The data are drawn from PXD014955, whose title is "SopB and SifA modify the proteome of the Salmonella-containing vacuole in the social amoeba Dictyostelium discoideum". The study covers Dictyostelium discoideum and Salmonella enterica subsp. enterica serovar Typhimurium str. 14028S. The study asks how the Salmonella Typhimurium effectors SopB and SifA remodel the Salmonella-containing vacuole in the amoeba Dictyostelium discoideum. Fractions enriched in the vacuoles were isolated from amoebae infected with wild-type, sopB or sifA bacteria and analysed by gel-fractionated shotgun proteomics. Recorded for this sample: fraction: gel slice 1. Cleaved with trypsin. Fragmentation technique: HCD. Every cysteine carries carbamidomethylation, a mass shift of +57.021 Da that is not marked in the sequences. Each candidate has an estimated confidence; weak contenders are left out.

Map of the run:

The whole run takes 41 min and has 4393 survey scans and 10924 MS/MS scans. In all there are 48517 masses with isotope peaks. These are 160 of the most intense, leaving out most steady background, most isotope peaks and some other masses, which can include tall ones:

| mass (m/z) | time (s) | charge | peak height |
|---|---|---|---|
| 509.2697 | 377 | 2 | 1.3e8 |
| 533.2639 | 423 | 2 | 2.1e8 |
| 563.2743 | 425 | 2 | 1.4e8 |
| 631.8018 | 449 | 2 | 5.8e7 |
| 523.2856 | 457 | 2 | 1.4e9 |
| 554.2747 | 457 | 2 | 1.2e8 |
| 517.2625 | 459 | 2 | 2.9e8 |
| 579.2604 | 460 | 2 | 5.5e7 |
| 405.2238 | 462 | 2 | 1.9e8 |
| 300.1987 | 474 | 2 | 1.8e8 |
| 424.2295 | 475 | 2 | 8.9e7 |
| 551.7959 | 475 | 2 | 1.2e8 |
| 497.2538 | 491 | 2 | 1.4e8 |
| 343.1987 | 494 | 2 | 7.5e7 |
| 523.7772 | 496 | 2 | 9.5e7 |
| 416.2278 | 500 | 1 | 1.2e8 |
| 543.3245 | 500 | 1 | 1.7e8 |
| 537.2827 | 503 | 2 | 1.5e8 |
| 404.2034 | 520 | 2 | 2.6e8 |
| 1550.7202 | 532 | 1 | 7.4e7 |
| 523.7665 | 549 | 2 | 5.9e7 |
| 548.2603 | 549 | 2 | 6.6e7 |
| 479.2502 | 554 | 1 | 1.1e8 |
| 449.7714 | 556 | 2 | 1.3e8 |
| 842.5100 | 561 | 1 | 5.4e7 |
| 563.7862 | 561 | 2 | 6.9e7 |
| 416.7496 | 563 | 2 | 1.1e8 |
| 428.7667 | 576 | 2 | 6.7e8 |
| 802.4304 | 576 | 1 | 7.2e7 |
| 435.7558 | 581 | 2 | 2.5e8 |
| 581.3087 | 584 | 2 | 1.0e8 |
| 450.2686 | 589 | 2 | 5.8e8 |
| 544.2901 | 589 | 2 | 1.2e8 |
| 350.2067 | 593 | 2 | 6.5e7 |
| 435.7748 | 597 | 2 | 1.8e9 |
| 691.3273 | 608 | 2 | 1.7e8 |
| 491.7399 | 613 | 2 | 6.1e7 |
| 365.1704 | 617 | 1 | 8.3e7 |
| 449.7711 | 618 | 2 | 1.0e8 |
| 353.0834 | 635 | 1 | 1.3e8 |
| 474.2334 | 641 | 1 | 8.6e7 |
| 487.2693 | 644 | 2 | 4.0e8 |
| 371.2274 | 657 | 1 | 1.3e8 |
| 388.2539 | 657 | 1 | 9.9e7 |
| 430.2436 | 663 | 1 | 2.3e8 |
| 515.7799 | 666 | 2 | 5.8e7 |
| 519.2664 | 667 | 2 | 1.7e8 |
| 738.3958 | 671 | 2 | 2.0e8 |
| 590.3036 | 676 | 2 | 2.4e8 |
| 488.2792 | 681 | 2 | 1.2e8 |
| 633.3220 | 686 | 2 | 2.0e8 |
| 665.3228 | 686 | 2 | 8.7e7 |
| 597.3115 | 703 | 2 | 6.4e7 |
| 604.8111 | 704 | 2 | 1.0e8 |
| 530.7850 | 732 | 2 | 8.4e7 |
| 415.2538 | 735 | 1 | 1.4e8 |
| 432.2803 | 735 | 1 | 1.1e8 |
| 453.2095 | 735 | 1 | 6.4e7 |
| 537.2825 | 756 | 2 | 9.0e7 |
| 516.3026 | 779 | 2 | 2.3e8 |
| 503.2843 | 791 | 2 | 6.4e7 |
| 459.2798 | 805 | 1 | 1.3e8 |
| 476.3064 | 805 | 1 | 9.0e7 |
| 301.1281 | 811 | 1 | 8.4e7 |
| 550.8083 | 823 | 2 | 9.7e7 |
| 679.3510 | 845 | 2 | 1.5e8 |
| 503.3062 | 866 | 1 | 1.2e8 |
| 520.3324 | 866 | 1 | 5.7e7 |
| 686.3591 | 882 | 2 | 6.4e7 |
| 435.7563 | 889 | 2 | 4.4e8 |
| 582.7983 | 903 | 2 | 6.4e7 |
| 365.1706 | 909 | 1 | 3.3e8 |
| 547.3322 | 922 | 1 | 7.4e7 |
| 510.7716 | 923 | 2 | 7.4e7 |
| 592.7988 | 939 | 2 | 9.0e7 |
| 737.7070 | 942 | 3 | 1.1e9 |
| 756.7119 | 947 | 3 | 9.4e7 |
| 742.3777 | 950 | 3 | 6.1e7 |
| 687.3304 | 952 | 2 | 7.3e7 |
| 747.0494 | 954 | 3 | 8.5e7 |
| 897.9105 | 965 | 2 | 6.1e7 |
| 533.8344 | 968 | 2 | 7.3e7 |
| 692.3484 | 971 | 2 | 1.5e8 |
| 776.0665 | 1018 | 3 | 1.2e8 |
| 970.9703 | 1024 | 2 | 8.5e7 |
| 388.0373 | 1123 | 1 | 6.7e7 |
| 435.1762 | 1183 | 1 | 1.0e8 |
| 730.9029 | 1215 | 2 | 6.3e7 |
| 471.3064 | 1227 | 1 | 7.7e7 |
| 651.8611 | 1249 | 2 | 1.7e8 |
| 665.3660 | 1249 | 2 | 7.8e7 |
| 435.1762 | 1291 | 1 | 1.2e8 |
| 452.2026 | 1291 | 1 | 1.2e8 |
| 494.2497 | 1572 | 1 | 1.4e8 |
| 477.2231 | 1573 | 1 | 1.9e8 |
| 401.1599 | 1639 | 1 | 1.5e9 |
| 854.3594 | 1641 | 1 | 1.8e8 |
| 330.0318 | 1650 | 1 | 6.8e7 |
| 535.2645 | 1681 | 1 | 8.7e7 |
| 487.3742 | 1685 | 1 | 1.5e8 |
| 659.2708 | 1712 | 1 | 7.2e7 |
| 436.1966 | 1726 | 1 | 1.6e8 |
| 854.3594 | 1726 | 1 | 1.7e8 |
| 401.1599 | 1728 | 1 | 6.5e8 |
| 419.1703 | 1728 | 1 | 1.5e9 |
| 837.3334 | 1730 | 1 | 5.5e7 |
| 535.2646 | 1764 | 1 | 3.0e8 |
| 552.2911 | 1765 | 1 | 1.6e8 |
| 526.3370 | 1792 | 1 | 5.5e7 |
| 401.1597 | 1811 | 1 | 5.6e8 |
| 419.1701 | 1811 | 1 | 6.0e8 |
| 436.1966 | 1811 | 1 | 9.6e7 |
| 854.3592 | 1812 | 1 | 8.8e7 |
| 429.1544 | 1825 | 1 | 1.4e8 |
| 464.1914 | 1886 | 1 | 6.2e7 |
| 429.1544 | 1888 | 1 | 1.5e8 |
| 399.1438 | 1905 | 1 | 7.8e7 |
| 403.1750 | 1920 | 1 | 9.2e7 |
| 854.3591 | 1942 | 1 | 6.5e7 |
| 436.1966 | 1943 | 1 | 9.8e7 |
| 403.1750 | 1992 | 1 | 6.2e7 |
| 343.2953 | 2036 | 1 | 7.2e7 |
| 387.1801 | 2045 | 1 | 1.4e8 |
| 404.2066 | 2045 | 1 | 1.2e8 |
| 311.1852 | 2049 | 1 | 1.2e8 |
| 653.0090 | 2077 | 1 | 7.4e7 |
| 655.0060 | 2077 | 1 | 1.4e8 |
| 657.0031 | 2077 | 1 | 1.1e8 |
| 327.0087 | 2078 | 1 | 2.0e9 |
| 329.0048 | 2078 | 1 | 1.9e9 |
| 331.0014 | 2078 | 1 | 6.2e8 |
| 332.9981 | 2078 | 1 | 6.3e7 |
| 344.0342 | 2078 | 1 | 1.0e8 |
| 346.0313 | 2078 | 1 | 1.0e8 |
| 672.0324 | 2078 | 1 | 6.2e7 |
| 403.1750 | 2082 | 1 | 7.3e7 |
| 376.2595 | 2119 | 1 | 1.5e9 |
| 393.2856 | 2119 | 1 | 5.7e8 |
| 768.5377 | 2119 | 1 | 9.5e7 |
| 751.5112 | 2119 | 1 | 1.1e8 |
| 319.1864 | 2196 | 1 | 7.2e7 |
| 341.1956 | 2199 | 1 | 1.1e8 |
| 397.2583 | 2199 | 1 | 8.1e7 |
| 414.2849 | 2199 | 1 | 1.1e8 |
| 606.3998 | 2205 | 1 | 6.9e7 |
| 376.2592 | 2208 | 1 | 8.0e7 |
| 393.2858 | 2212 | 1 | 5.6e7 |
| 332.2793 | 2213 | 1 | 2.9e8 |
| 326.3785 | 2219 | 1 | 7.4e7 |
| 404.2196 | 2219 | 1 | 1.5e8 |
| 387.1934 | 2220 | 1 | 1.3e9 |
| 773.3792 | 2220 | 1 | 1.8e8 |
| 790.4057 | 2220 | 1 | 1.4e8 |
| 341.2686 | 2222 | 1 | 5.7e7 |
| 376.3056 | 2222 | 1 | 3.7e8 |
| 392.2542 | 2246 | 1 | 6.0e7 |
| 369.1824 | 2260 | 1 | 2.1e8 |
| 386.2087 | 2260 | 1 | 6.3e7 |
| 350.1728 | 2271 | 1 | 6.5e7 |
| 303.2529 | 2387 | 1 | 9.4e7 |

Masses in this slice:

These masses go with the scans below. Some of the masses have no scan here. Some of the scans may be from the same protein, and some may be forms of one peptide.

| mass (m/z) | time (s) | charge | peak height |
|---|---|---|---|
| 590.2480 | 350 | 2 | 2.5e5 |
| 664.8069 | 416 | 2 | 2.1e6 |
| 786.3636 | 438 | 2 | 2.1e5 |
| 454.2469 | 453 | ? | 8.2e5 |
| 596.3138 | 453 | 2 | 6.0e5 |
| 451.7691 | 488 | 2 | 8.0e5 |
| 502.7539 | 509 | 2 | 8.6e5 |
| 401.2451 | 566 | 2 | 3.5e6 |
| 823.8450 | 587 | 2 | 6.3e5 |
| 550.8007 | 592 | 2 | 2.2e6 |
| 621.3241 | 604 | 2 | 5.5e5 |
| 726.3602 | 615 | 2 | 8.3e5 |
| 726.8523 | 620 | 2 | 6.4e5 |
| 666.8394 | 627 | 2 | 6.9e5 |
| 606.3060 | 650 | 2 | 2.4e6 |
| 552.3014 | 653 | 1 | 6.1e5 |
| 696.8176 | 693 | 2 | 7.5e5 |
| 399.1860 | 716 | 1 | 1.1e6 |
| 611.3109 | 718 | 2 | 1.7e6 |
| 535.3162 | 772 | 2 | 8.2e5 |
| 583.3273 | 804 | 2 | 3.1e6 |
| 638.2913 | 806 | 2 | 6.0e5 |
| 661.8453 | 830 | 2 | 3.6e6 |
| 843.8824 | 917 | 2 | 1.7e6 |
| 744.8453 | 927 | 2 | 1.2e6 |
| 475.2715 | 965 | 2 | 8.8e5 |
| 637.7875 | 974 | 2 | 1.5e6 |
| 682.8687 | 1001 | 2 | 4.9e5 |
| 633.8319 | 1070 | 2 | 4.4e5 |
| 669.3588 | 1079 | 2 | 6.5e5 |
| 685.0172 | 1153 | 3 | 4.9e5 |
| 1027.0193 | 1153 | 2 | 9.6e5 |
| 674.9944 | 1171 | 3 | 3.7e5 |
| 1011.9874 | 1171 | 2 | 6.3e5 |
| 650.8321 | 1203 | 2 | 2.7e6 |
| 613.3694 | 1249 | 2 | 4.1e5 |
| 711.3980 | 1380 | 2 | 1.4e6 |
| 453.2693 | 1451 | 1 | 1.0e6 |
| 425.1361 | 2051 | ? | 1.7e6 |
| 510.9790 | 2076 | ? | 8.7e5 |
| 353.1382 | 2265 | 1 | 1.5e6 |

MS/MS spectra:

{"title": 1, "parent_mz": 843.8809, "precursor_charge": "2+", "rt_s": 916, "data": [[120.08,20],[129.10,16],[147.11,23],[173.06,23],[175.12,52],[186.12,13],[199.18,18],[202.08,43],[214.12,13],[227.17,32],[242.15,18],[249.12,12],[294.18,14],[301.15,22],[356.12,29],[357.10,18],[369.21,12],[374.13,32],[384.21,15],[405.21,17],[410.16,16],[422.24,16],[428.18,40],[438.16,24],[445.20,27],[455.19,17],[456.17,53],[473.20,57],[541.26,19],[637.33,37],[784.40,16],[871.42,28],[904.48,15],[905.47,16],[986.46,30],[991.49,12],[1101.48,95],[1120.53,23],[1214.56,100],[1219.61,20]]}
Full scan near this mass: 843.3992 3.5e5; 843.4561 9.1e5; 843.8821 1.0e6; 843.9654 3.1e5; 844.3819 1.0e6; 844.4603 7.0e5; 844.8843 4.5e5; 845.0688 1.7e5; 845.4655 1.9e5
Fragment annotation:
mz,ion
147.11,y1 +K
294.18,y2 +F
422.24,y3 +Q
637.33,y5 +SQ
784.40,y6 +F
871.42,y7 +S
986.46,y8 +D
1101.48,y9 +D
1214.56,y10 +I
173.06,b2 +GD
374.13,b4 +SN
473.20,b5 +V
129.10,y1-H2O
405.21,y3-NH3
356.12,b4-H2O
357.10,b4-NH3
455.19,b5-H2O
456.17,b5-NH3
445.20,a5
186.12,int(NV-CO)
202.08,int(SN)
214.12,int(NV)
301.15,int(SNV)
120.08,imm. F
Best match: GDSNVIDDSFSQQFK, probability 99%
Source protein: Seven transmembrane domain protein (DDB_G0286487, Q54LQ7)

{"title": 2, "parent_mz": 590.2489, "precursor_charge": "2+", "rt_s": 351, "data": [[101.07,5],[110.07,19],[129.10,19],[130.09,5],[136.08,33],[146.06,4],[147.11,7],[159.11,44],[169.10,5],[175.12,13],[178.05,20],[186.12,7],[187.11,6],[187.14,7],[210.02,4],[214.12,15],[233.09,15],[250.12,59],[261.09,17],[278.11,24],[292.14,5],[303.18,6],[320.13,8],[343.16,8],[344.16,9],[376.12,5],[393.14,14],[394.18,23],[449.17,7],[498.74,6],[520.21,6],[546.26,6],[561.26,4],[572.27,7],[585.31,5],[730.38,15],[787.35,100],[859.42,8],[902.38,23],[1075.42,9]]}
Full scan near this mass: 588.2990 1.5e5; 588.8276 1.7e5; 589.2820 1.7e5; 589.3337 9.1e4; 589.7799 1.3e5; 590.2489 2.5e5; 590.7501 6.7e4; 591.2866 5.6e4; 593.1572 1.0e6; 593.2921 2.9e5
Fragment annotation:
mz,ion
175.12,y1 +R
303.18,y2 +Q
561.26,y4 +EE
787.35,y6 +PE
394.18,y6^2+
902.38,y7 +D
278.11,b2 +NY
393.14,b3 +D
261.09,b2-NH3
376.12,b3-NH3
250.12,a2
101.07,imm. Q
136.08,imm. Y
Best match: NYDPEEEQR, probability 98%
Source protein: RING finger protein 17 (snd1, Q54WH0)

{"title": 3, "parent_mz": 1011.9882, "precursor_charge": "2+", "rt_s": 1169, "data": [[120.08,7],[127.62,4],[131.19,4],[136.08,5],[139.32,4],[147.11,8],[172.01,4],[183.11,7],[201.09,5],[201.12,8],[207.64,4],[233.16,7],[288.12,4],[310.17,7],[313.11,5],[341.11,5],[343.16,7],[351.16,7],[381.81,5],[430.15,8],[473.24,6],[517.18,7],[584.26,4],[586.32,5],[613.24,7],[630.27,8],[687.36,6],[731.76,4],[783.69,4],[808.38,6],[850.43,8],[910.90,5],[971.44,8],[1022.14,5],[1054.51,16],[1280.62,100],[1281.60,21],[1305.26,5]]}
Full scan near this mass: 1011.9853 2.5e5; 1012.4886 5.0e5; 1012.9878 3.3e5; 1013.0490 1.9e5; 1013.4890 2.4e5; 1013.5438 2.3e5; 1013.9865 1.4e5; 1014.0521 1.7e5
Fragment annotation:
mz,ion
147.11,y1 +K
310.17,y2 +Y
473.24,y3 +Y
586.32,y4 +L
687.36,y5 +T
850.43,y6 +Y
1054.51,y8 +GF
1280.62,y10 +PE
201.12,b2 +IS
630.27,b6
183.11,b2-H2O
613.24,b6-NH3
201.09,int(AE)
288.12,int(SAE)
343.16,int(NDL)
430.15,int(AEND)
120.08,imm. F
136.08,imm. Y
Best match: ISAENDLPEGFYTLYYK, probability 99%
Source protein: Seven transmembrane domain protein (DDB_G0286487, Q54LQ7)

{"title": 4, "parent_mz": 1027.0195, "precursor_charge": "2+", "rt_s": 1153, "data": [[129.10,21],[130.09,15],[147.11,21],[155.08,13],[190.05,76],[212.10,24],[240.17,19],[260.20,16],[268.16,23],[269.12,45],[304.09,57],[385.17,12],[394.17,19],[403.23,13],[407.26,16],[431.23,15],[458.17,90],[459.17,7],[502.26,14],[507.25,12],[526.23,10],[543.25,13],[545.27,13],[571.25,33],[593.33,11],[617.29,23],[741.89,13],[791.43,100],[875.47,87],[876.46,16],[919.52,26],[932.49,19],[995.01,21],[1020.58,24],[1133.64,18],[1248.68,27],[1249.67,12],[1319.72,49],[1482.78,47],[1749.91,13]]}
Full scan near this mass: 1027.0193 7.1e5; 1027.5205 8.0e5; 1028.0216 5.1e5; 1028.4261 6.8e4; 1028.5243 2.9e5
Fragment annotation:
mz,ion
147.11,y1 +K
260.20,y2 +I
407.26,y3 +F
593.33,y5 +AD
791.43,y7 +PT
919.52,y8 +K
1020.58,y9 +T
1133.64,y10 +L
1248.68,y11 +D
1319.72,y12 +A
1482.78,y13 +Y
741.89,y13^2+
1749.91,y16 +PGL
875.47,y16^2+
932.49,y17^2+ +N
190.05,b1 +[+42.0106]-M[+15.9949]
304.09,b2 +N
458.17,b4 +PG
571.25,b5 +L
129.10,y1-H2O
130.09,y1-NH3
394.17,b4-CH4SO
507.25,b5-CH4SO
543.25,a5
995.01,parent-CH4SO^2+
155.08,int(PG)
212.10,int(NP)
268.16,int(PGL)
269.12,int(NPG)
385.17,int(PTAD)
431.23,int(PGLY)
502.26,int(PGLYA)
617.29,int(PGLYAD)
Best match: [+42.0106]-M[+15.9949]NPGLYADLTKPTADFIK, probability 99%
Source protein: Mitochondrial outer membrane protein porin (porA, Q01501)

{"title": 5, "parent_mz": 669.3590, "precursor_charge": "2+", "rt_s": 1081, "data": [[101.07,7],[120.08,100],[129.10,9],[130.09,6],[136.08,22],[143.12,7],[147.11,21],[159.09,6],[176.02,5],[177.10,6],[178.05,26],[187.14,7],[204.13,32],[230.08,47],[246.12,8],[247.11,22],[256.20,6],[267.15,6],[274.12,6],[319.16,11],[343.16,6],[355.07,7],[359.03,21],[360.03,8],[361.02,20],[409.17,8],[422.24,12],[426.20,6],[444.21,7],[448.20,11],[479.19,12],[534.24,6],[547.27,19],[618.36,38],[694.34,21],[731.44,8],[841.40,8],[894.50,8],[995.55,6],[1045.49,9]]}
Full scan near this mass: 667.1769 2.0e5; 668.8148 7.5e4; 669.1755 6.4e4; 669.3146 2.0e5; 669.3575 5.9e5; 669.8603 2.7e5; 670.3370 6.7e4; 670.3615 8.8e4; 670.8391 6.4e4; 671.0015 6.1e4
Fragment annotation:
mz,ion
147.11,y1 +K
422.24,y3 +FQ
618.36,y5 +PV
731.44,y6 +L
894.50,y7 +Y
995.55,y8 +T
230.08,b2 +DN
343.16,b3 +L
444.21,b4 +T
129.10,y1-H2O
130.09,y1-NH3
426.20,b4-H2O
101.07,imm. Q
120.08,imm. F
136.08,imm. Y
Best match: DNLTYLPVFQK, probability 99%
Source protein: eIF-2-alpha kinase activator GCN1 (gcn1, Q54WR2)

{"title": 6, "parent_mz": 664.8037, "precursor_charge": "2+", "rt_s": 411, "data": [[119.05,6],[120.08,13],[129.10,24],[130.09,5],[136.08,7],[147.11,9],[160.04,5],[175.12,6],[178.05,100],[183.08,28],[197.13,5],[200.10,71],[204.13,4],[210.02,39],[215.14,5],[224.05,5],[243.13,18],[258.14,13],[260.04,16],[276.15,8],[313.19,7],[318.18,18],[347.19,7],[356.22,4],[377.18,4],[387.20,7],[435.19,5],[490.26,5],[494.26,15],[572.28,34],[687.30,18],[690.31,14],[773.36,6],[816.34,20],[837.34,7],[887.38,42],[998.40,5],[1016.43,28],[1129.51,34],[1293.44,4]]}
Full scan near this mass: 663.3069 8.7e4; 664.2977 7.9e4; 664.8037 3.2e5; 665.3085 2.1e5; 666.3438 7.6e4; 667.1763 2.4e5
Fragment annotation:
mz,ion
387.20,y3 +PRD
572.28,y6 +GGA
687.30,y7 +D
816.34,y8 +E
887.38,y9 +A
1016.43,y10 +E
1129.51,y11 +L
200.10,b2 +AQ
313.19,b3 +L
435.19,y9-H2O^2+
183.08,b2-NH3
215.14,int(LE-CO)
243.13,int(LE)
Best match: AQLEAEDGGAPRD, probability 90%
Source protein: Seven transmembrane domain protein (DDB_G0286487, Q54LQ7)

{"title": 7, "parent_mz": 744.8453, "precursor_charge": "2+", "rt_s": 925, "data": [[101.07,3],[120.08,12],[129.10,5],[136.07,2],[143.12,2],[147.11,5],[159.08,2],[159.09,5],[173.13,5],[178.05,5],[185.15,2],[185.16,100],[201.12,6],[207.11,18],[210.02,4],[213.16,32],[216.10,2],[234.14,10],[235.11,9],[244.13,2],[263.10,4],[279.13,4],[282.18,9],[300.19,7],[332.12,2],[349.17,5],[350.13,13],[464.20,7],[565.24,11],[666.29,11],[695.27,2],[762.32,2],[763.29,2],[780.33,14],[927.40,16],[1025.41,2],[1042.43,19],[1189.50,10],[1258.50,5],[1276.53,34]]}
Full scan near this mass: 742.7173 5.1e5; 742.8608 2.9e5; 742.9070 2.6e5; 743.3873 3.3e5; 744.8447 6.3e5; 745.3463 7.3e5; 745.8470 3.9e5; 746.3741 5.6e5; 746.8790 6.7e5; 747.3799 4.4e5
Fragment annotation:
mz,ion
147.11,y1 +K
234.14,y2 +S
349.17,y3 +D
464.20,y4 +D
565.24,y5 +T
666.29,y6 +T
780.33,y7 +N
927.40,y8 +F
1042.43,y9 +D
1189.50,y10 +F
1276.53,y11 +S
213.16,b2 +VI
300.19,b3 +S
129.10,y1-H2O
762.32,y7-H2O
1025.41,y9-NH3
282.18,b3-H2O
185.16,a2
173.13,int(IS-CO)
201.12,int(IS)
207.11,int(SF-CO)
216.10,int(NT)
235.11,int(SF)
263.10,int(FD)
350.13,int(SFD)
120.08,imm. F
Best match: VISFDFNTTDDSK, probability 99%
Source protein: Uncharacterized protein (DDB_G0275049, Q869Y3)

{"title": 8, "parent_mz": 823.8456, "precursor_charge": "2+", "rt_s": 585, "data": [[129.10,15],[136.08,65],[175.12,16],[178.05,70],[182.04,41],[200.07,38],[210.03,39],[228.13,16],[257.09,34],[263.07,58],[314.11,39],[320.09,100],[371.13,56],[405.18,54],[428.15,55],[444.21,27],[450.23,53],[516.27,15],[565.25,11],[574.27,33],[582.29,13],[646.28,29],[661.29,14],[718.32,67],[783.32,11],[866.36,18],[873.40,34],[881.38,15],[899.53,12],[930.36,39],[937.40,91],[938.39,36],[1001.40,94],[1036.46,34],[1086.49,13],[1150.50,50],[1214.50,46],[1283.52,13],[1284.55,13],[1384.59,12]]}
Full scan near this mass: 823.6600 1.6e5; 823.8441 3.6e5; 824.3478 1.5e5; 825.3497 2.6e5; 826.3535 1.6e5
Fragment annotation:
mz,ion
175.12,y1 +R
450.23,y4 +STS
565.25,y5 +D
930.36,y8 +MM[+31.9898]A
1001.40,y9 +A
1214.50,y11 +NV
1384.59,y13 +GL
263.07,b2 +DM[+15.9949]
320.09,b3 +G
646.28,b6 +LNV
582.29,b6-CH4SO
Best match: DM[+15.9949]GLNVAMM[+31.9898]ADSTSR, probability 55% or DM[+15.9949]GLNVAM[+31.9898]MADSTSR, probability 35%
Source protein: V-type proton ATPase catalytic subunit A (vatA, P54647)

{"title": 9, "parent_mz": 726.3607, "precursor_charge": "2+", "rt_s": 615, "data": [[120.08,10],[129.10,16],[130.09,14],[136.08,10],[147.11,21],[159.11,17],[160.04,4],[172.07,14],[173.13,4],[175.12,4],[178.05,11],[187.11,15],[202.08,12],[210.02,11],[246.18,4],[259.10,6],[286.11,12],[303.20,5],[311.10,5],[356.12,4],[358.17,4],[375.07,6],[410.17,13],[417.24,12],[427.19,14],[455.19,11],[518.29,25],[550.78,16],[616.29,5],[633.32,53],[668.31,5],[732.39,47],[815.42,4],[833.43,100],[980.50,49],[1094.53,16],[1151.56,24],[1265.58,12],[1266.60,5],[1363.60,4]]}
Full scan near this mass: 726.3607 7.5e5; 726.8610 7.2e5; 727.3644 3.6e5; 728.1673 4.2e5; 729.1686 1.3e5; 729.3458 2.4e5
Fragment annotation:
mz,ion
147.11,y1 +K
246.18,y2 +V
303.20,y3 +G
417.24,y4 +N
518.29,y5 +T
633.32,y6 +D
732.39,y7 +V
833.43,y8 +T
980.50,y9 +F
1094.53,y10 +N
1151.56,y11 +G
187.11,b2 +VS
358.17,b4 +NG
129.10,y1-H2O
130.09,y1-NH3
616.29,y6-NH3
815.42,y8-H2O
668.31,y13-NH3^2+
455.19,b5-NH3
159.11,a2
172.07,int(NG)
202.08,int(SN)
259.10,int(SNG)
286.11,int(NGN)
120.08,imm. F
Best match: VSNGNFTVDTNGVK, probability 99%
Source protein: Mitochondrial outer membrane protein porin (porA, Q01501)

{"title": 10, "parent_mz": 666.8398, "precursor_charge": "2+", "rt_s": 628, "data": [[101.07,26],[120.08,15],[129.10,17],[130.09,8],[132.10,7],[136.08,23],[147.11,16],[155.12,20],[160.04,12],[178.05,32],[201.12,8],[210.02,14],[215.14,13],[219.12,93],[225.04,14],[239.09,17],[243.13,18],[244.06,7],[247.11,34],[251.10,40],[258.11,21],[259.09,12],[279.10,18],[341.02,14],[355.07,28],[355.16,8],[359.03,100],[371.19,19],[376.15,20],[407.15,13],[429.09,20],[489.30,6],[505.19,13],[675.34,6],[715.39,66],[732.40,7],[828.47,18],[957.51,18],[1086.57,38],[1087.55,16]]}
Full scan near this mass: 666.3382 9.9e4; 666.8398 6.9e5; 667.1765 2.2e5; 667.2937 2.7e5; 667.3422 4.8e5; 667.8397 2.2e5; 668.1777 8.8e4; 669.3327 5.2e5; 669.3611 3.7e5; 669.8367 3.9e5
Fragment annotation:
mz,ion
147.11,y1 +K
489.30,y4 +QTI
715.39,y6 +PE
828.47,y7 +L
957.51,y8 +E
1086.57,y9 +E
247.11,b2 +M[+15.9949]V
376.15,b3 +E
505.19,b4 +E
129.10,y1-H2O
130.09,y1-NH3
219.12,a2
355.16,int(PEQ)
101.07,imm. Q
Best match: M[+15.9949]VEELPEQTIK, probability 99%
Source protein: eIF-2-alpha kinase activator GCN1 (gcn1, Q54WR2)

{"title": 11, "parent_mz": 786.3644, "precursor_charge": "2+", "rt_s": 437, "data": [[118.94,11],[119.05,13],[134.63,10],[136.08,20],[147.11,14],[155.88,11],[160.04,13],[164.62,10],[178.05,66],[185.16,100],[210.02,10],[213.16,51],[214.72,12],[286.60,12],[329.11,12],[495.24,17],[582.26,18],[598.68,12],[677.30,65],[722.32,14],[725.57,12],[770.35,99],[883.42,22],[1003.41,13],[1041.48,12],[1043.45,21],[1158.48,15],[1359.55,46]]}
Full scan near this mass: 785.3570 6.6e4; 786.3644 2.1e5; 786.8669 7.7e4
Fragment annotation:
mz,ion
147.11,y1 +K
495.24,y5
582.26,y6 +S
770.35,y8 +ST
883.42,y9 +I
1043.45,y10 +C
1158.48,y11 +D
1359.55,y13 +SN
213.16,b2 +VL
185.16,a2
Best match: VLSNDCISTSSSSSK, probability 99%
Source protein: Transmembrane protein (DDB_G0283833, Q54QH1)

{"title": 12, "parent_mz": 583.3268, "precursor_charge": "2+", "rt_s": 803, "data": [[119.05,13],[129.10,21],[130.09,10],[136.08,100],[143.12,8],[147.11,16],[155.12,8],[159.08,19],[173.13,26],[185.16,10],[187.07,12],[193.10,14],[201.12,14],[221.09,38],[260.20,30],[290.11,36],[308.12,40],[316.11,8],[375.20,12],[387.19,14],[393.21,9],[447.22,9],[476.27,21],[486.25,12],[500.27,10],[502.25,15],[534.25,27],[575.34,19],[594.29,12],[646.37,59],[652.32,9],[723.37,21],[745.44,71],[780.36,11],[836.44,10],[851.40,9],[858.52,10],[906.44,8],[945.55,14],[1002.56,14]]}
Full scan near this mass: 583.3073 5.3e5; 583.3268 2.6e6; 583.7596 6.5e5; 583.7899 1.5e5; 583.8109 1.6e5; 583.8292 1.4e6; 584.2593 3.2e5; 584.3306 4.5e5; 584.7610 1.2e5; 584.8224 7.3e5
Fragment annotation:
mz,ion
147.11,y1 +K
260.20,y2 +I
476.27,y4 +TD
575.34,y5 +V
646.37,y6 +A
745.44,y7 +V
858.52,y8 +I
945.55,y9 +S
221.09,b2 +YG
308.12,b3 +S
906.44,b9
129.10,y1-H2O
130.09,y1-NH3
290.11,b3-H2O
193.10,a2
173.13,int(SI-CO)
201.12,int(SI)
387.19,int(AVTD)
136.08,imm. Y
Best match: YGSIVAVTDIK, probability 99%
Source protein: Mitochondrial outer membrane protein porin (porA, Q01501)

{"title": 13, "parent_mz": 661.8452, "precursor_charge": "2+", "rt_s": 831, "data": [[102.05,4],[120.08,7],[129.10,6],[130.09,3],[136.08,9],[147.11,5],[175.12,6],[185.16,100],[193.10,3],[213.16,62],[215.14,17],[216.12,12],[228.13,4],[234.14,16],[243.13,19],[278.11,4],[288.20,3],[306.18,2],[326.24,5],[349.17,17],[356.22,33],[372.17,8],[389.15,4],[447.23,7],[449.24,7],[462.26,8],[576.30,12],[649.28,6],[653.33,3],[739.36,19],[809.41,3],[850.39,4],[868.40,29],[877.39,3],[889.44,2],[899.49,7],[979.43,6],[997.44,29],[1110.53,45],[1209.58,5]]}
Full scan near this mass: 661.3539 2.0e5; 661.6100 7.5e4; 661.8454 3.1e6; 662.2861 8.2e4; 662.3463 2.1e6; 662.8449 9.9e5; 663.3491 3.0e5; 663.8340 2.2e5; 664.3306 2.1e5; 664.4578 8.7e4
Fragment annotation:
mz,ion
147.11,y1 +K
234.14,y2 +S
349.17,y3 +D
462.26,y4 +I
576.30,y5 +N
739.36,y6 +Y
868.40,y7 +E
997.44,y8 +E
1110.53,y9 +L
213.16,b2 +LV
326.24,b3 +L
129.10,y1-H2O
130.09,y1-NH3
850.39,y7-H2O
979.43,y8-H2O
185.16,a2
653.33,parent-NH3^2+
215.14,int(LE-CO)
228.13,int(NI)
243.13,int(LE)
278.11,int(YN)
372.17,int(LEE)
102.05,imm. E
136.08,imm. Y
Best match: LVLEEYNIDSK, probability 99%
Source protein: Seven transmembrane domain protein (DDB_G0286487, Q54LQ7)

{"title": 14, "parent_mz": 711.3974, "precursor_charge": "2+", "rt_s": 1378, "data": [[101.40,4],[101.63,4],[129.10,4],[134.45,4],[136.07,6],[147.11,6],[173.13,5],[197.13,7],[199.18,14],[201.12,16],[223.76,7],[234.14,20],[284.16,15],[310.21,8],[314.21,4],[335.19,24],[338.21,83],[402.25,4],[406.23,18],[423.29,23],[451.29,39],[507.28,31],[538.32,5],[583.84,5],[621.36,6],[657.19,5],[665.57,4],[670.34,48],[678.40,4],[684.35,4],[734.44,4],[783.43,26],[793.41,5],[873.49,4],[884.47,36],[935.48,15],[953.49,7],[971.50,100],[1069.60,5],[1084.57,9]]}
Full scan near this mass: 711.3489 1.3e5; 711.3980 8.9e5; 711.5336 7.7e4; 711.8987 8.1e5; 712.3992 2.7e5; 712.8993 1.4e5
Fragment annotation:
mz,ion
147.11,y1 +K
234.14,y2 +S
335.19,y3 +T
406.23,y4 +A
507.28,y5 +T
670.34,y6 +Y
783.43,y7 +L
884.47,y8 +T
971.50,y9 +S
1084.57,y10 +L
338.21,b3 +[-17.0265]-QIL
451.29,b4 +L
538.32,b5 +S
129.10,y1-H2O
953.49,y9-H2O
621.36,b6-H2O
734.44,b7-H2O
1069.60,b10-H2O
197.13,a2
310.21,a3
423.29,a4
173.13,int(LS-CO)
201.12,int(LS)
314.21,int(LLS)
136.07,imm. Y
Best match: [-17.0265]-QILLSTLYTATSK, probability 99%
Source protein: Mitochondrial outer membrane protein porin (porA, Q01501)

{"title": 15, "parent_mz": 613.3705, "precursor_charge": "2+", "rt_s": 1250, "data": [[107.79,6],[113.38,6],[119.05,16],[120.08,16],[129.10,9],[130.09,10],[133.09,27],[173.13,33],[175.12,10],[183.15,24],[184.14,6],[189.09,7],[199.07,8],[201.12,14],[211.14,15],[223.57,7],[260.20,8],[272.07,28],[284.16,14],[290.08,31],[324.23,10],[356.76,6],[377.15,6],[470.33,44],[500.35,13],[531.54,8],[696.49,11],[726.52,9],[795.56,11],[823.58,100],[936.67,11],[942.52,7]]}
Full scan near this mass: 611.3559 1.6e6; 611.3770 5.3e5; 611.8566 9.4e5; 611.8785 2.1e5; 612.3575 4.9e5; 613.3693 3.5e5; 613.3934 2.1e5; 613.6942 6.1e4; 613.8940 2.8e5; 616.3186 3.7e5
Fragment annotation:
mz,ion
175.12,y1 +R
500.35,y4 +LVL
726.52,y6 +LI
823.58,y7 +P
936.67,y8 +L
290.08,b2 +EC
272.07,b2-H2O
324.23,int(LPL)
Best match: ECLPLILVLR, probability 99%
Source protein: Small ribosomal subunit protein eS4 (rps4, P51405)

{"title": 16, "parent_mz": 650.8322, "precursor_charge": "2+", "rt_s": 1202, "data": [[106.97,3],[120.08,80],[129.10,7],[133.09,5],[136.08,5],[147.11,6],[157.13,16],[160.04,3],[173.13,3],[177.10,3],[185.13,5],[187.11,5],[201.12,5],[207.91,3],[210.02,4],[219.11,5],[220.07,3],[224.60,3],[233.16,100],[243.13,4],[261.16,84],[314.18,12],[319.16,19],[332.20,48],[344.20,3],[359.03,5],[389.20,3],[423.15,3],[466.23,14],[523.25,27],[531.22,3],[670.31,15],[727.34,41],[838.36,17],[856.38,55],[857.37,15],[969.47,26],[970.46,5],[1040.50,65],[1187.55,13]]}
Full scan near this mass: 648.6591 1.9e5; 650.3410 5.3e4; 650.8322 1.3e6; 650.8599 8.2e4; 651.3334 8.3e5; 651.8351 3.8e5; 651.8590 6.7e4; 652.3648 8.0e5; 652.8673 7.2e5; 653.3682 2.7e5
Fragment annotation:
mz,ion
147.11,y1 +K
319.16,y3 +GD
466.23,y4 +F
523.25,y5 +G
670.31,y6 +F
727.34,y7 +G
856.38,y8 +E
969.47,y9 +I
1040.50,y10 +A
261.16,b2 +LF
332.20,b3 +A
129.10,y1-H2O
838.36,y8-H2O
314.18,b3-H2O
233.16,a2
157.13,int(AI-CO)
185.13,int(AI)
219.11,int(FA)
243.13,int(IE)
120.08,imm. F
Best match: LFAIEGFGFGDK, probability 99%
Source protein: Seven transmembrane domain protein (DDB_G0286487, Q54LQ7)

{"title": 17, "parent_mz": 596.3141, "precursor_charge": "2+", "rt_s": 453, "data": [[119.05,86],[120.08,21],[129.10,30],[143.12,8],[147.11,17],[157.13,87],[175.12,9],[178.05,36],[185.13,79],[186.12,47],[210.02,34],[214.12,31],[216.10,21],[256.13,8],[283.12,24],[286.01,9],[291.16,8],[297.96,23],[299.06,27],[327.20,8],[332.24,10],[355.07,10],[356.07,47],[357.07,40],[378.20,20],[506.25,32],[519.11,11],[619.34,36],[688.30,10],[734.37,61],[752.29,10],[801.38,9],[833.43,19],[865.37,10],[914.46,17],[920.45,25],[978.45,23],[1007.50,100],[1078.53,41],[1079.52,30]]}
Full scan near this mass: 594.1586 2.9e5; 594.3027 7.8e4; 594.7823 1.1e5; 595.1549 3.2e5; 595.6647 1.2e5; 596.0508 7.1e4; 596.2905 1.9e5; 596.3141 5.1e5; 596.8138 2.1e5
Fragment annotation:
mz,ion
147.11,y1 +K
291.16,y3 +SG
378.20,y4 +S
506.25,y5 +Q
619.34,y6 +I
734.37,y7 +D
833.43,y8 +V
920.45,y9 +S
1007.50,y10 +S
1078.53,y11 +A
185.13,b2 +IA
129.10,y1-H2O
186.12,y2-H2O
157.13,a2
216.10,int(QS)
Best match: IASSVDIQSSGK, probability 99%
Source protein: WD40 repeat-containing protein (wdr46, Q54VA5)

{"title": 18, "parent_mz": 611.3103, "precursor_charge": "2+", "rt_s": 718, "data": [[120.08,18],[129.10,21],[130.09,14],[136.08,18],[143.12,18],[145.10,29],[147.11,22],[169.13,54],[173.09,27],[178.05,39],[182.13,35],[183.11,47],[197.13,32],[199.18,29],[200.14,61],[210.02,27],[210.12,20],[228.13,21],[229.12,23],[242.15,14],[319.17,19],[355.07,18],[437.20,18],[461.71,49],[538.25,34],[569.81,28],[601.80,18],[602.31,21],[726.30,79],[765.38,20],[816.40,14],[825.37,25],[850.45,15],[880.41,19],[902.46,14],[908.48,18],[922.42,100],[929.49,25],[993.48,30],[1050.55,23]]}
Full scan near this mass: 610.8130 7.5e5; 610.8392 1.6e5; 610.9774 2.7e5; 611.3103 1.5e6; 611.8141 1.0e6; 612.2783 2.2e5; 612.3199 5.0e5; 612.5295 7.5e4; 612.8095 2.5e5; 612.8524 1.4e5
Fragment annotation:
mz,ion
319.17,y3 +SGR
726.30,y6 +YED
825.37,y7 +V
922.42,y8 +P
461.71,y8^2+
602.31,parent-H2O^2+
136.08,imm. Y
Best match: VSLPVYEDSGR, probability 80%
Source protein: RNA-binding region RNP-1 domain-containing protein (DDB_G0275459, Q75K16), if the peptide is right

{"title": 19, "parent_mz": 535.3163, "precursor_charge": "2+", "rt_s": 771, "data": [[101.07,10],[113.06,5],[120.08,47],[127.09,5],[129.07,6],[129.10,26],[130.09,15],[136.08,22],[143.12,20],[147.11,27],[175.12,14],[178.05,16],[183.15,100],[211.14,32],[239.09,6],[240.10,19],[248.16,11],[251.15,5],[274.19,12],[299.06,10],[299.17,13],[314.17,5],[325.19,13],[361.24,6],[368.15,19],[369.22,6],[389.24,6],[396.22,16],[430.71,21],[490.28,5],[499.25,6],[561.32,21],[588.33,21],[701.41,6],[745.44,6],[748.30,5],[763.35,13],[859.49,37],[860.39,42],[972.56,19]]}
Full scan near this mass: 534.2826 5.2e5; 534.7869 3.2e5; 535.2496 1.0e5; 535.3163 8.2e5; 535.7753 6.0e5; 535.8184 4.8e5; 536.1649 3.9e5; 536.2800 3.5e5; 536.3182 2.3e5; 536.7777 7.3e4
Fragment annotation:
mz,ion
147.11,y1 +K
248.16,y2 +T
361.24,y3 +I
490.28,y4 +E
561.32,y5 +A
745.44,y7 +AI
859.49,y8 +N
972.56,y9 +L
211.14,b2 +PL
325.19,b3 +N
396.22,b4 +A
129.10,y1-H2O
130.09,y1-NH3
183.15,a2
299.17,int(LNA)
314.17,int(IAE)
Best match: PLNAIAEITK, probability 99%
Source protein: V-type proton ATPase catalytic subunit A (vatA, P54647)

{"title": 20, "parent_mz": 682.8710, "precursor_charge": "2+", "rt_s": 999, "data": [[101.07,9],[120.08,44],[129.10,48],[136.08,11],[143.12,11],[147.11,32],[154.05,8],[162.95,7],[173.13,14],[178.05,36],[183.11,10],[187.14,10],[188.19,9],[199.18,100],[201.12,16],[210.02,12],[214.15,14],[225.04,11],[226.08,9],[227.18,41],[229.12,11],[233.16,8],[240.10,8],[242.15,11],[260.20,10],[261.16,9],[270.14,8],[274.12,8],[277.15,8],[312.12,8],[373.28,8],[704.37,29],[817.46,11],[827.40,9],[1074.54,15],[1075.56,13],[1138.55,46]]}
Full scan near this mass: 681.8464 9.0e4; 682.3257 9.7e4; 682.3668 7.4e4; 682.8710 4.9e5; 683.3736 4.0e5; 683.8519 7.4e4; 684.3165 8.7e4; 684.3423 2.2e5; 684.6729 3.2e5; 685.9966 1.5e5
Fragment annotation:
mz,ion
147.11,y1 +K
260.20,y2 +L
373.28,y3 +L
704.37,y6 +TDD
817.46,y7 +I
1138.55,y10 +SSM[+15.9949]
227.18,b2 +LI
129.10,y1-H2O
199.18,a2
183.11,int(IS-H2O)
201.12,int(IS)
Best match: LISSM[+15.9949]ITDDLLK, probability 99%
Source protein: eIF-2-alpha kinase activator GCN1 (gcn1, Q54WR2)

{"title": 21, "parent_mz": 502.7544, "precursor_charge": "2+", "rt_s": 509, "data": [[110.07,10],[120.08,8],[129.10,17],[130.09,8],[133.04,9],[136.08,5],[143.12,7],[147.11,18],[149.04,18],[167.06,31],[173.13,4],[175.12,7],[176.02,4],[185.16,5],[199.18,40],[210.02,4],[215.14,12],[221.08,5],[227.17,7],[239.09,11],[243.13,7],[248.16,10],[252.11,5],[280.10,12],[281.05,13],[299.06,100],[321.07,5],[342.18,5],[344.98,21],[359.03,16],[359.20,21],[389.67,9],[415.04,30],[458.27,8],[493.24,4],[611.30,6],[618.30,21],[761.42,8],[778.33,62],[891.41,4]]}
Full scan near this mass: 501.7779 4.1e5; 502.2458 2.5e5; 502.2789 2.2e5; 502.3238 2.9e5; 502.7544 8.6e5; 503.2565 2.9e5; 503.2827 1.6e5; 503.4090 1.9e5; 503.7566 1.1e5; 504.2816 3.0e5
Fragment annotation:
mz,ion
175.12,y1 +R
359.20,y3 +PS
458.27,y4 +V
618.30,y5 +C
778.33,y6 +C
389.67,y6^2+
891.41,y7 +I
227.17,b2 +LI
342.18,y3-NH3
199.18,a2
133.04,imm. C(cam)
Best match: LICCVPSR, probability 99%
Source protein: eIF-2-alpha kinase activator GCN1 (gcn1, Q54WR2)

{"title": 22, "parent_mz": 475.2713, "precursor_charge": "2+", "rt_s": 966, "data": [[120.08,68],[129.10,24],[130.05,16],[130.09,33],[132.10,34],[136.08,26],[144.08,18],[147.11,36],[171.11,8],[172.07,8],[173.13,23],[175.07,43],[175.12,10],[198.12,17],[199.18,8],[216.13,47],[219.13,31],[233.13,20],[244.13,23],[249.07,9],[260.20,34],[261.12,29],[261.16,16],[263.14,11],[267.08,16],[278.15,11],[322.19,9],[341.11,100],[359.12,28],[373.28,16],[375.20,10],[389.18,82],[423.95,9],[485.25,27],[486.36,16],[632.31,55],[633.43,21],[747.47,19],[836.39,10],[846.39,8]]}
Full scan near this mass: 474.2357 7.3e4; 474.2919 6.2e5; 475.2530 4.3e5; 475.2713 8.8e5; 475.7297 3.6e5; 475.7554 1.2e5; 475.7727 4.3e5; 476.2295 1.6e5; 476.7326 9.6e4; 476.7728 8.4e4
Fragment annotation:
mz,ion
147.11,y1 +K
260.20,y2 +L
373.28,y3 +L
486.36,y4 +L
633.43,y5 +F
747.47,y6 +N
129.10,y1-H2O
130.09,y1-NH3
175.07,a2
375.20,int(NFL)
120.08,imm. F
Best match: DSNFLLLK, probability 50% or DSNFLILK, probability 50%
Source protein: Growth-differentiation transition protein 5 (gdt5, Q54MK0)

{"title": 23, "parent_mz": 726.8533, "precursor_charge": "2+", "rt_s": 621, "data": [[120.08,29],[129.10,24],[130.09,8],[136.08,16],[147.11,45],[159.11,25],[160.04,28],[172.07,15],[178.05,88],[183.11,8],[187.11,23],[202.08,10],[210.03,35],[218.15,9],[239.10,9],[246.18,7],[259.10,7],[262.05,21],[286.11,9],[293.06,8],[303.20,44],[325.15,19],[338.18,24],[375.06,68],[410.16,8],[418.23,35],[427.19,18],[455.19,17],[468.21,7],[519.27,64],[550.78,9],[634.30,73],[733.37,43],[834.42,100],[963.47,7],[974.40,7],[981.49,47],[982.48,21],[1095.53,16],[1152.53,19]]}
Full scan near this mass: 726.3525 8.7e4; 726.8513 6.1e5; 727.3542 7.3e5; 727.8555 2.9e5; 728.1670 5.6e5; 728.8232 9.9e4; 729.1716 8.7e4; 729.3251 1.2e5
Against scan 9, the neutral mass is about 0.99 Da heavier. Recurring here: scan 9's b2, y1, y2 and y3. Shifted by that mass: scan 9's y4 to 418.23, y5 to 519.27, y6 to 634.30, y7 to 733.37, y8 to 834.42.
Fragment annotation:
mz,ion
147.11,y1 +K
246.18,y2 +V
303.20,y3 +G
418.23,y4 +N[+0.9840]
519.27,y5 +T
634.30,y6 +D
733.37,y7 +V
834.42,y8 +T
981.49,y9 +F
1095.53,y10 +N
187.11,b2 +VS
129.10,y1-H2O
130.09,y1-NH3
963.47,y9-H2O
455.19,b5-NH3
159.11,a2
172.07,int(NG)
202.08,int(SN)
259.10,int(SNG)
286.11,int(NGN)
120.08,imm. F
Best match: VSNGNFTVDTN[+0.9840]GVK, probability 99%
Source protein: Mitochondrial outer membrane protein porin (porA, Q01501)

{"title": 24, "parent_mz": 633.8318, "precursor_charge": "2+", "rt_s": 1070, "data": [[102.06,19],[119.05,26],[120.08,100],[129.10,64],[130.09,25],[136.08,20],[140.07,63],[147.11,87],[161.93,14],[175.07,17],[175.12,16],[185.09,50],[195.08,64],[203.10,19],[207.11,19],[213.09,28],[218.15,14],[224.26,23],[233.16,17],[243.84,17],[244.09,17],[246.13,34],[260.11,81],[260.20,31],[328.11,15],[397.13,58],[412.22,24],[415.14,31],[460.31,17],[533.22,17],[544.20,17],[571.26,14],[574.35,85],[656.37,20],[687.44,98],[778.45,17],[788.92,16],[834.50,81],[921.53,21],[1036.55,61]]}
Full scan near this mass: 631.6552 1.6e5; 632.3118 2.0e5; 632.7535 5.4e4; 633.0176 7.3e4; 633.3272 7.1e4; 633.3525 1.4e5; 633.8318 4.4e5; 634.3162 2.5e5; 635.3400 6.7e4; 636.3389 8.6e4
Fragment annotation:
mz,ion
147.11,y1 +K
260.20,y2 +L
460.31,y4 +SI
574.35,y5 +N
687.44,y6 +I
834.50,y7 +F
921.53,y8 +S
1036.55,y9 +D
129.10,y1-H2O
130.09,y1-NH3
213.09,b2-H2O
328.11,b3-H2O
415.14,b4-H2O
102.06,a1
203.10,a2
120.08,imm. F
Best match: ETDSFINSILK, probability 99%
Source protein: Eukaryotic translation initiation factor 3 subunit L (eif3L, Q86LA2)

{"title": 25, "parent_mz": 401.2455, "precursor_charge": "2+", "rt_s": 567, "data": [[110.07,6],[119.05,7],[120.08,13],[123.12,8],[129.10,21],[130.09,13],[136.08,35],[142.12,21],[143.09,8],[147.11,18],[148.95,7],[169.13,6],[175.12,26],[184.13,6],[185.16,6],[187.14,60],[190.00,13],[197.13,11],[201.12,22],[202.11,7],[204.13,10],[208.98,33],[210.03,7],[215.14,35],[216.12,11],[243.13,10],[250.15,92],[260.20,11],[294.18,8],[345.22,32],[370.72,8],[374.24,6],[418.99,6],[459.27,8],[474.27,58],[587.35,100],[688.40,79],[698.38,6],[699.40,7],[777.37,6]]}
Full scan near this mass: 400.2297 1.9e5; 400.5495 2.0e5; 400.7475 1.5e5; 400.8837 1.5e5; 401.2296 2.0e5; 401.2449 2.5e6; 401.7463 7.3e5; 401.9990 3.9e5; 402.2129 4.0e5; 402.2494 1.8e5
Fragment annotation:
mz,ion
175.12,y1 +R
345.22,y3 +VA
474.27,y4 +E
587.35,y5 +I
294.18,y5^2+
688.40,y6 +T
215.14,b2 +IT
197.13,b2-H2O
187.14,a2
243.13,int(IE)
Best match: ITIEVAR, probability 90%
Source protein: V-type proton ATPase catalytic subunit A (vatA, P54647)

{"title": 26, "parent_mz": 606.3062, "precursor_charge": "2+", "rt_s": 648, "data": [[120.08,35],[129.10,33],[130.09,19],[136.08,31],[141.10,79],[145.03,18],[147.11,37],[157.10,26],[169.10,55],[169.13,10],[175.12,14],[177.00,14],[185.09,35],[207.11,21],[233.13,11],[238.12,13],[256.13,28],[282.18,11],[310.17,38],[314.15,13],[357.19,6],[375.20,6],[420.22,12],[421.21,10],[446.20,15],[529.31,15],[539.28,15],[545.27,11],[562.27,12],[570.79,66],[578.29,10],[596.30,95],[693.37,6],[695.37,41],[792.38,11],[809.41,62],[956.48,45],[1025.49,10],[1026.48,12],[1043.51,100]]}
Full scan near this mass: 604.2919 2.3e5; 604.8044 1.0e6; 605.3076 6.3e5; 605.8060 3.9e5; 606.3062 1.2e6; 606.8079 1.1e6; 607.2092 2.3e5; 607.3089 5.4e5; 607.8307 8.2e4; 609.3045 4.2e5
Fragment annotation:
mz,ion
147.11,y1 +K
310.17,y2 +Y
539.28,y4 +TQ
596.30,y5 +G
695.37,y6 +V
809.41,y7 +N
956.48,y8 +F
1043.51,y9 +S
570.79,y10^2+ +P
169.10,b2 +AP
256.13,b3 +S
129.10,y1-H2O
130.09,y1-NH3
420.22,y3-H2O
421.21,y3-NH3
578.29,y5-H2O
792.38,y7-NH3
1025.49,y9-H2O
1026.48,y9-NH3
562.27,y10-NH3^2+
238.12,b3-H2O
141.10,a2
157.10,int(VG)
185.09,int(PS)
446.20,int(PSFN)
545.27,int(PSFNV)
120.08,imm. F
136.08,imm. Y
Best match: APSFNVGTQYK, probability 99%
Source protein: Mitochondrial outer membrane protein porin (porA, Q01501)

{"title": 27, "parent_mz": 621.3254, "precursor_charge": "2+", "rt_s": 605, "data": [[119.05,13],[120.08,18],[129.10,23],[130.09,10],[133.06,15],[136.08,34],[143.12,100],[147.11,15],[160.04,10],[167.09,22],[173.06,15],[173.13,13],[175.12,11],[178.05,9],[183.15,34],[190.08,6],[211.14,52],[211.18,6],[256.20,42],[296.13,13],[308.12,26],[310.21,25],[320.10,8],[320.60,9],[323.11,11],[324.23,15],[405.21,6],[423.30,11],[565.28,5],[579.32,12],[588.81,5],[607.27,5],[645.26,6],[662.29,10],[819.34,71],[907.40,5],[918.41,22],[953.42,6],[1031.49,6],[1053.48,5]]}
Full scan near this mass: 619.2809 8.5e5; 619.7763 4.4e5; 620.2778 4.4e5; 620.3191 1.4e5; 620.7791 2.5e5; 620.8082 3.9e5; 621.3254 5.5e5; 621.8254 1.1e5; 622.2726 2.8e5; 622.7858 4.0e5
Fragment annotation:
mz,ion
147.11,y1 +K
405.21,y4 +SGN
607.27,y6 +SD
819.34,y8 +PD
918.41,y9 +V
1031.49,y10 +I
211.14,b2 +IP
324.23,b3 +I
423.30,b4 +V
129.10,y1-H2O
130.09,y1-NH3
183.15,a2
310.21,int(PIV)
Best match: IPIVPDSDSGNK, probability 80%
Source protein: Ras-related protein Rab-21 (rab21, P34142), if the peptide is right

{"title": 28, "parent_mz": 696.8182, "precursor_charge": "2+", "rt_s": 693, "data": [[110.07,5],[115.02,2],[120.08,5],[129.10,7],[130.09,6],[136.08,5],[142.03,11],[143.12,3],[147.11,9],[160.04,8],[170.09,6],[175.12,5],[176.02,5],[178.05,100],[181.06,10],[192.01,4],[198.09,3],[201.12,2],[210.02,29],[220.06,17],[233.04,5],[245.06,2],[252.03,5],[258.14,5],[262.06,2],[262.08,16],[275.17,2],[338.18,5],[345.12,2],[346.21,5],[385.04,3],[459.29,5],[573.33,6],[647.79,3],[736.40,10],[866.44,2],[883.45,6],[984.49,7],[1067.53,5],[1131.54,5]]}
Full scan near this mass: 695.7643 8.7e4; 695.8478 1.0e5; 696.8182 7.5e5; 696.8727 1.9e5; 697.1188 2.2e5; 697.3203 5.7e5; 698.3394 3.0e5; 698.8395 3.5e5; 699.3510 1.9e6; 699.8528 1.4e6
Fragment annotation:
mz,ion
147.11,y1 +K
275.17,y2 +Q
346.21,y3 +A
459.29,y4 +L
573.33,y5 +N
736.40,y6 +Y
883.45,y7 +F
984.49,y8 +T
1131.54,y9 +M[+15.9949]
262.08,b2 +NM[+15.9949]
129.10,y1-H2O
130.09,y1-NH3
258.14,y2-NH3
866.44,y7-NH3
198.09,b2-CH4SO
245.06,b2-NH3
345.12,b3-CH4SO
120.08,imm. F
136.08,imm. Y
Best match: NM[+15.9949]M[+15.9949]TFYNLAQK, probability 99%
Source protein: V-type proton ATPase catalytic subunit A (vatA, P54647)

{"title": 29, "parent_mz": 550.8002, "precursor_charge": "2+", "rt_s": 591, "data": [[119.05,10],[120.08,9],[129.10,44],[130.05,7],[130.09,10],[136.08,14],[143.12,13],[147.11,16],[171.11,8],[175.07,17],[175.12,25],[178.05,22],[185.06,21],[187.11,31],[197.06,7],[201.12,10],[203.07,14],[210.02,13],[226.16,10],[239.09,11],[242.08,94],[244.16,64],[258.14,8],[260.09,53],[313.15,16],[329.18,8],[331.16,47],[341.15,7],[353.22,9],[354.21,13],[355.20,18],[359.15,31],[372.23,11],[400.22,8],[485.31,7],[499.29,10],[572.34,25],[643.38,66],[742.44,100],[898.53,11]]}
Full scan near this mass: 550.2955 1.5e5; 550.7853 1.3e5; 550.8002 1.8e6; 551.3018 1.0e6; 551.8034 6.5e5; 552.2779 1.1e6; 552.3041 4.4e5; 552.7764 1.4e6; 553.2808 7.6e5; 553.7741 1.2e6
Fragment annotation:
mz,ion
147.11,y1 +K
244.16,y2 +P
372.23,y3 +Q
485.31,y4 +I
572.34,y5 +S
643.38,y6 +A
742.44,y7 +V
898.53,y9 +GV
203.07,b2 +DS
260.09,b3 +G
359.15,b4 +V
129.10,y1-H2O
130.09,y1-NH3
226.16,y2-H2O
354.21,y3-H2O
355.20,y3-NH3
185.06,b2-H2O
242.08,b3-H2O
341.15,b4-H2O
175.07,a2
331.16,a4
143.12,int(VA-CO)
171.11,int(VA)
201.12,int(SI)
258.14,int(VAS)
329.18,int(SIQ)
400.22,int(ASIQ)
Best match: DSGVVASIQPK, probability 99%
Source protein: Mitochondrial outer membrane protein porin (porA, Q01501)

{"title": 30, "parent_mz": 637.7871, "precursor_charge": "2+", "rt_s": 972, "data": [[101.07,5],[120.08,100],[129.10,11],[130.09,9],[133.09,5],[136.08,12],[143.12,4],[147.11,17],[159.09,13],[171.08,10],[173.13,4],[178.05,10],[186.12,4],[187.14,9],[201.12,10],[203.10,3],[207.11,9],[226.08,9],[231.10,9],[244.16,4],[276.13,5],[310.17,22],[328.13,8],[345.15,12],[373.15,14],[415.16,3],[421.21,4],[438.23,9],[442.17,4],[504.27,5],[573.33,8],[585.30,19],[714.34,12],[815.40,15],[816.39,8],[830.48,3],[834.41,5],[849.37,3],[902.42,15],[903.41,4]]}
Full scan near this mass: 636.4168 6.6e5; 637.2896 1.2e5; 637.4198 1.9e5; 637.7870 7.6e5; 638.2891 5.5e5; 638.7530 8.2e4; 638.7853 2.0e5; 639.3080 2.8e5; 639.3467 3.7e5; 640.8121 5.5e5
Fragment annotation:
mz,ion
147.11,y1 +K
310.17,y2 +Y
438.23,y3 +Q
585.30,y4 +F
714.34,y5 +E
815.40,y6 +T
902.42,y7 +S
226.08,b2 +[-17.0265]-QN
373.15,b3 +F
129.10,y1-H2O
130.09,y1-NH3
421.21,y3-NH3
442.17,b4-H2O
345.15,a3
203.10,int(TE-CO)
231.10,int(TE)
276.13,int(FQ)
101.07,imm. Q
120.08,imm. F
136.08,imm. Y
Best match: [-17.0265]-QNFSTEFQYK, probability 99%
Source protein: Mitochondrial outer membrane protein porin (porA, Q01501)

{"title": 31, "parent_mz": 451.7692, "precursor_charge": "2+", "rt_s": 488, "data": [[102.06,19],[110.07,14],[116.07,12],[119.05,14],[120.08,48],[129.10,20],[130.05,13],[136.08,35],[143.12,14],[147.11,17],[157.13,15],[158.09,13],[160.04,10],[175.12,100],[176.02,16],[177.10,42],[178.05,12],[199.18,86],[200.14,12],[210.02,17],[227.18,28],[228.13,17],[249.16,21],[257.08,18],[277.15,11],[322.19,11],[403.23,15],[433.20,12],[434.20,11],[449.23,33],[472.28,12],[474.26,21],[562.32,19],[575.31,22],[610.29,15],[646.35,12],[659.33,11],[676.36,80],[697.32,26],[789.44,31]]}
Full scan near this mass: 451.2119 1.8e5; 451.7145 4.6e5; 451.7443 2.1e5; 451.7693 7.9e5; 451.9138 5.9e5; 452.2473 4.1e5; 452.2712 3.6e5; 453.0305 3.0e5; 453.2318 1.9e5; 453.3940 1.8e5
Fragment annotation:
mz,ion
147.11,y1 +K
449.23,y4 +SNT
562.32,y5 +I
676.36,y6 +N
789.44,y7 +L
227.18,b2 +IL
129.10,y1-H2O
659.33,y6-NH3
199.18,a2
Best match: ILNISNTK, probability 95%
Source protein: F-box/LRR-repeat protein 15-like leucin rich repeat domain-containing protein (DDB_G0287415, Q54KC6)

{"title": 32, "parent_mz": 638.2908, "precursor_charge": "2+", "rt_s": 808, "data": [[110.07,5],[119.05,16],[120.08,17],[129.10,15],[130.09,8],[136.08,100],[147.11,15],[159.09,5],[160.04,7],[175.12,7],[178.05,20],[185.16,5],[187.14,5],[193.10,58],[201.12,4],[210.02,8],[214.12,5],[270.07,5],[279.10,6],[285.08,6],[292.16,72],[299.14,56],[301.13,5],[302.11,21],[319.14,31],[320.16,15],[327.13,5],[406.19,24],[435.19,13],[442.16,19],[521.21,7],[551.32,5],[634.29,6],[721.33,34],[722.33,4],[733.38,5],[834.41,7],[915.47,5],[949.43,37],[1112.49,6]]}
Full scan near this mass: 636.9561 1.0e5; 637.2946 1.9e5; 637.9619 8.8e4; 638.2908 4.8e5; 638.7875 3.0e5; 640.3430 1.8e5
Fragment annotation:
mz,ion
175.12,y1 +R
406.19,y3 +AC
521.21,y4 +D
634.29,y5 +I
721.33,y6 +S
834.41,y7 +L
949.43,y8 +D
1112.49,y9 +Y
327.13,b2 +YY
442.16,b3 +D
299.14,a2
201.12,int(LS)
279.10,int(YD)
136.08,imm. Y
Best match: YYDLSIDACR, probability 90%
Source protein: Uncharacterized protein (DDB_G0274803, Q555X3)

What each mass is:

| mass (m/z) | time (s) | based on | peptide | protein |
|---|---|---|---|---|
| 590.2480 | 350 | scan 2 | NYDPEEEQR | snd1 |
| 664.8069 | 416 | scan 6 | AQLEAEDGGAPRD | Seven transmembrane domain protein (Q54LQ7) |
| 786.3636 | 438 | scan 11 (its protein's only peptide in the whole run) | VLSNDCISTSSSSSK | Transmembrane protein (Q54QH1) (rests on one peptide) |
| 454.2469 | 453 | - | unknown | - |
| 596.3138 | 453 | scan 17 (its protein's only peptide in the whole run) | IASSVDIQSSGK | wdr46 (rests on one peptide) |
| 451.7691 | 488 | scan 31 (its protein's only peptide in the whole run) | ILNISNTK | F-box/LRR-repeat protein 15-like leucin rich repeat domain-containing protein (Q54KC6) (rests on one peptide) |
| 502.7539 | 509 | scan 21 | LICCVPSR | gcn1 |
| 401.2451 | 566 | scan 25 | ITIEVAR | vatA |
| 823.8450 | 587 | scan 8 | DM[+15.9949]GLNVAMM[+31.9898]ADSTSR (site uncertain) | vatA |
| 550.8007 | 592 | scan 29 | DSGVVASIQPK | porA |
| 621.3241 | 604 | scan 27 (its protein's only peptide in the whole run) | IPIVPDSDSGNK (uncertain) | rab21, if the peptide is right (rests on one peptide) |
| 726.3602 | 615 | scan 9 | VSNGNFTVDTNGVK | porA |
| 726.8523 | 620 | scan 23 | VSNGNFTVDTN[+0.9840]GVK | porA |
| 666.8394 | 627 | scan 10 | M[+15.9949]VEELPEQTIK | gcn1 |
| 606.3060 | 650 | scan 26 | APSFNVGTQYK | porA |
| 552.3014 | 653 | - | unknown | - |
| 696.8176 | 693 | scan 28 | NM[+15.9949]M[+15.9949]TFYNLAQK | vatA |
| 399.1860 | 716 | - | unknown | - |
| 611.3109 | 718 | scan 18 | VSLPVYEDSGR (uncertain) | RNA-binding region RNP-1 domain-containing protein (Q75K16), if the peptide is right |
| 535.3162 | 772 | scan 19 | PLNAIAEITK | vatA |
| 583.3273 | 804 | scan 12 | YGSIVAVTDIK | porA |
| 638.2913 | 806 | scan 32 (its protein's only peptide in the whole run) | YYDLSIDACR | Uncharacterized protein (Q555X3) (rests on one peptide) |
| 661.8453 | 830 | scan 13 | LVLEEYNIDSK | Seven transmembrane domain protein (Q54LQ7) |
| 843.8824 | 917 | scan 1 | GDSNVIDDSFSQQFK | Seven transmembrane domain protein (Q54LQ7) |
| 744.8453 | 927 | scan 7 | VISFDFNTTDDSK | Uncharacterized protein (Q869Y3) |
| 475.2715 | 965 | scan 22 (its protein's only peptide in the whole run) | DSNFLLLK (I or L uncertain) | gdt5 (rests on one peptide) |
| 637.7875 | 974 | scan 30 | [-17.0265]-QNFSTEFQYK | porA |
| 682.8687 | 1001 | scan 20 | LISSM[+15.9949]ITDDLLK | gcn1 |
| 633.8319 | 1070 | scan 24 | ETDSFINSILK | eif3L |
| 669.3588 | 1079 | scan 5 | DNLTYLPVFQK | gcn1 |
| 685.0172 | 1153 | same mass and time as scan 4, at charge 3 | [+42.0106]-M[+15.9949]NPGLYADLTKPTADFIK | porA |
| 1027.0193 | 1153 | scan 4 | [+42.0106]-M[+15.9949]NPGLYADLTKPTADFIK | porA |
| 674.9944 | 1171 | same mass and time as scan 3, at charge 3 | ISAENDLPEGFYTLYYK | Seven transmembrane domain protein (Q54LQ7) |
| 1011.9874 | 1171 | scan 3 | ISAENDLPEGFYTLYYK | Seven transmembrane domain protein (Q54LQ7) |
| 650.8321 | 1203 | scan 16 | LFAIEGFGFGDK | Seven transmembrane domain protein (Q54LQ7) |
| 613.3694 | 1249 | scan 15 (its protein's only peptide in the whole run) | ECLPLILVLR | rps4 (rests on one peptide) |
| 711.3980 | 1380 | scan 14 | [-17.0265]-QILLSTLYTATSK | porA |
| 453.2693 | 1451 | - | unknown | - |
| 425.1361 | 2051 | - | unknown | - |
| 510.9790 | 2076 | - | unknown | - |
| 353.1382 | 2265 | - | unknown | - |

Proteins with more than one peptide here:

- Scans 1, 3, 6, 13 and 16: 5 peptides of Seven transmembrane domain protein (DDB_G0286487, Q54LQ7). These scans cover residues 35-46, 108-139, 152-162 and 437-449 of its 449 residues.
- Scans 4, 9, 12, 14, 23, 26, 29 and 30: 7 peptides of Mitochondrial outer membrane protein porin (porA, Q01501). These scans cover residues 1-18, 35-56, 66-79, 102-111, 180-192 and 209-219 of its 275 residues.
- Scans 5, 10, 20 and 21: 4 peptides of eIF-2-alpha kinase activator GCN1 (gcn1, Q54WR2). These scans cover residues 378-389, 463-473, 954-961 and 2231-2241 of its 2667 residues.
- Scans 8, 19, 25 and 28: 4 peptides of V-type proton ATPase catalytic subunit A (vatA, P54647). These scans cover residues 106-115, 340-354, 508-514 and 544-554 of its 618 residues.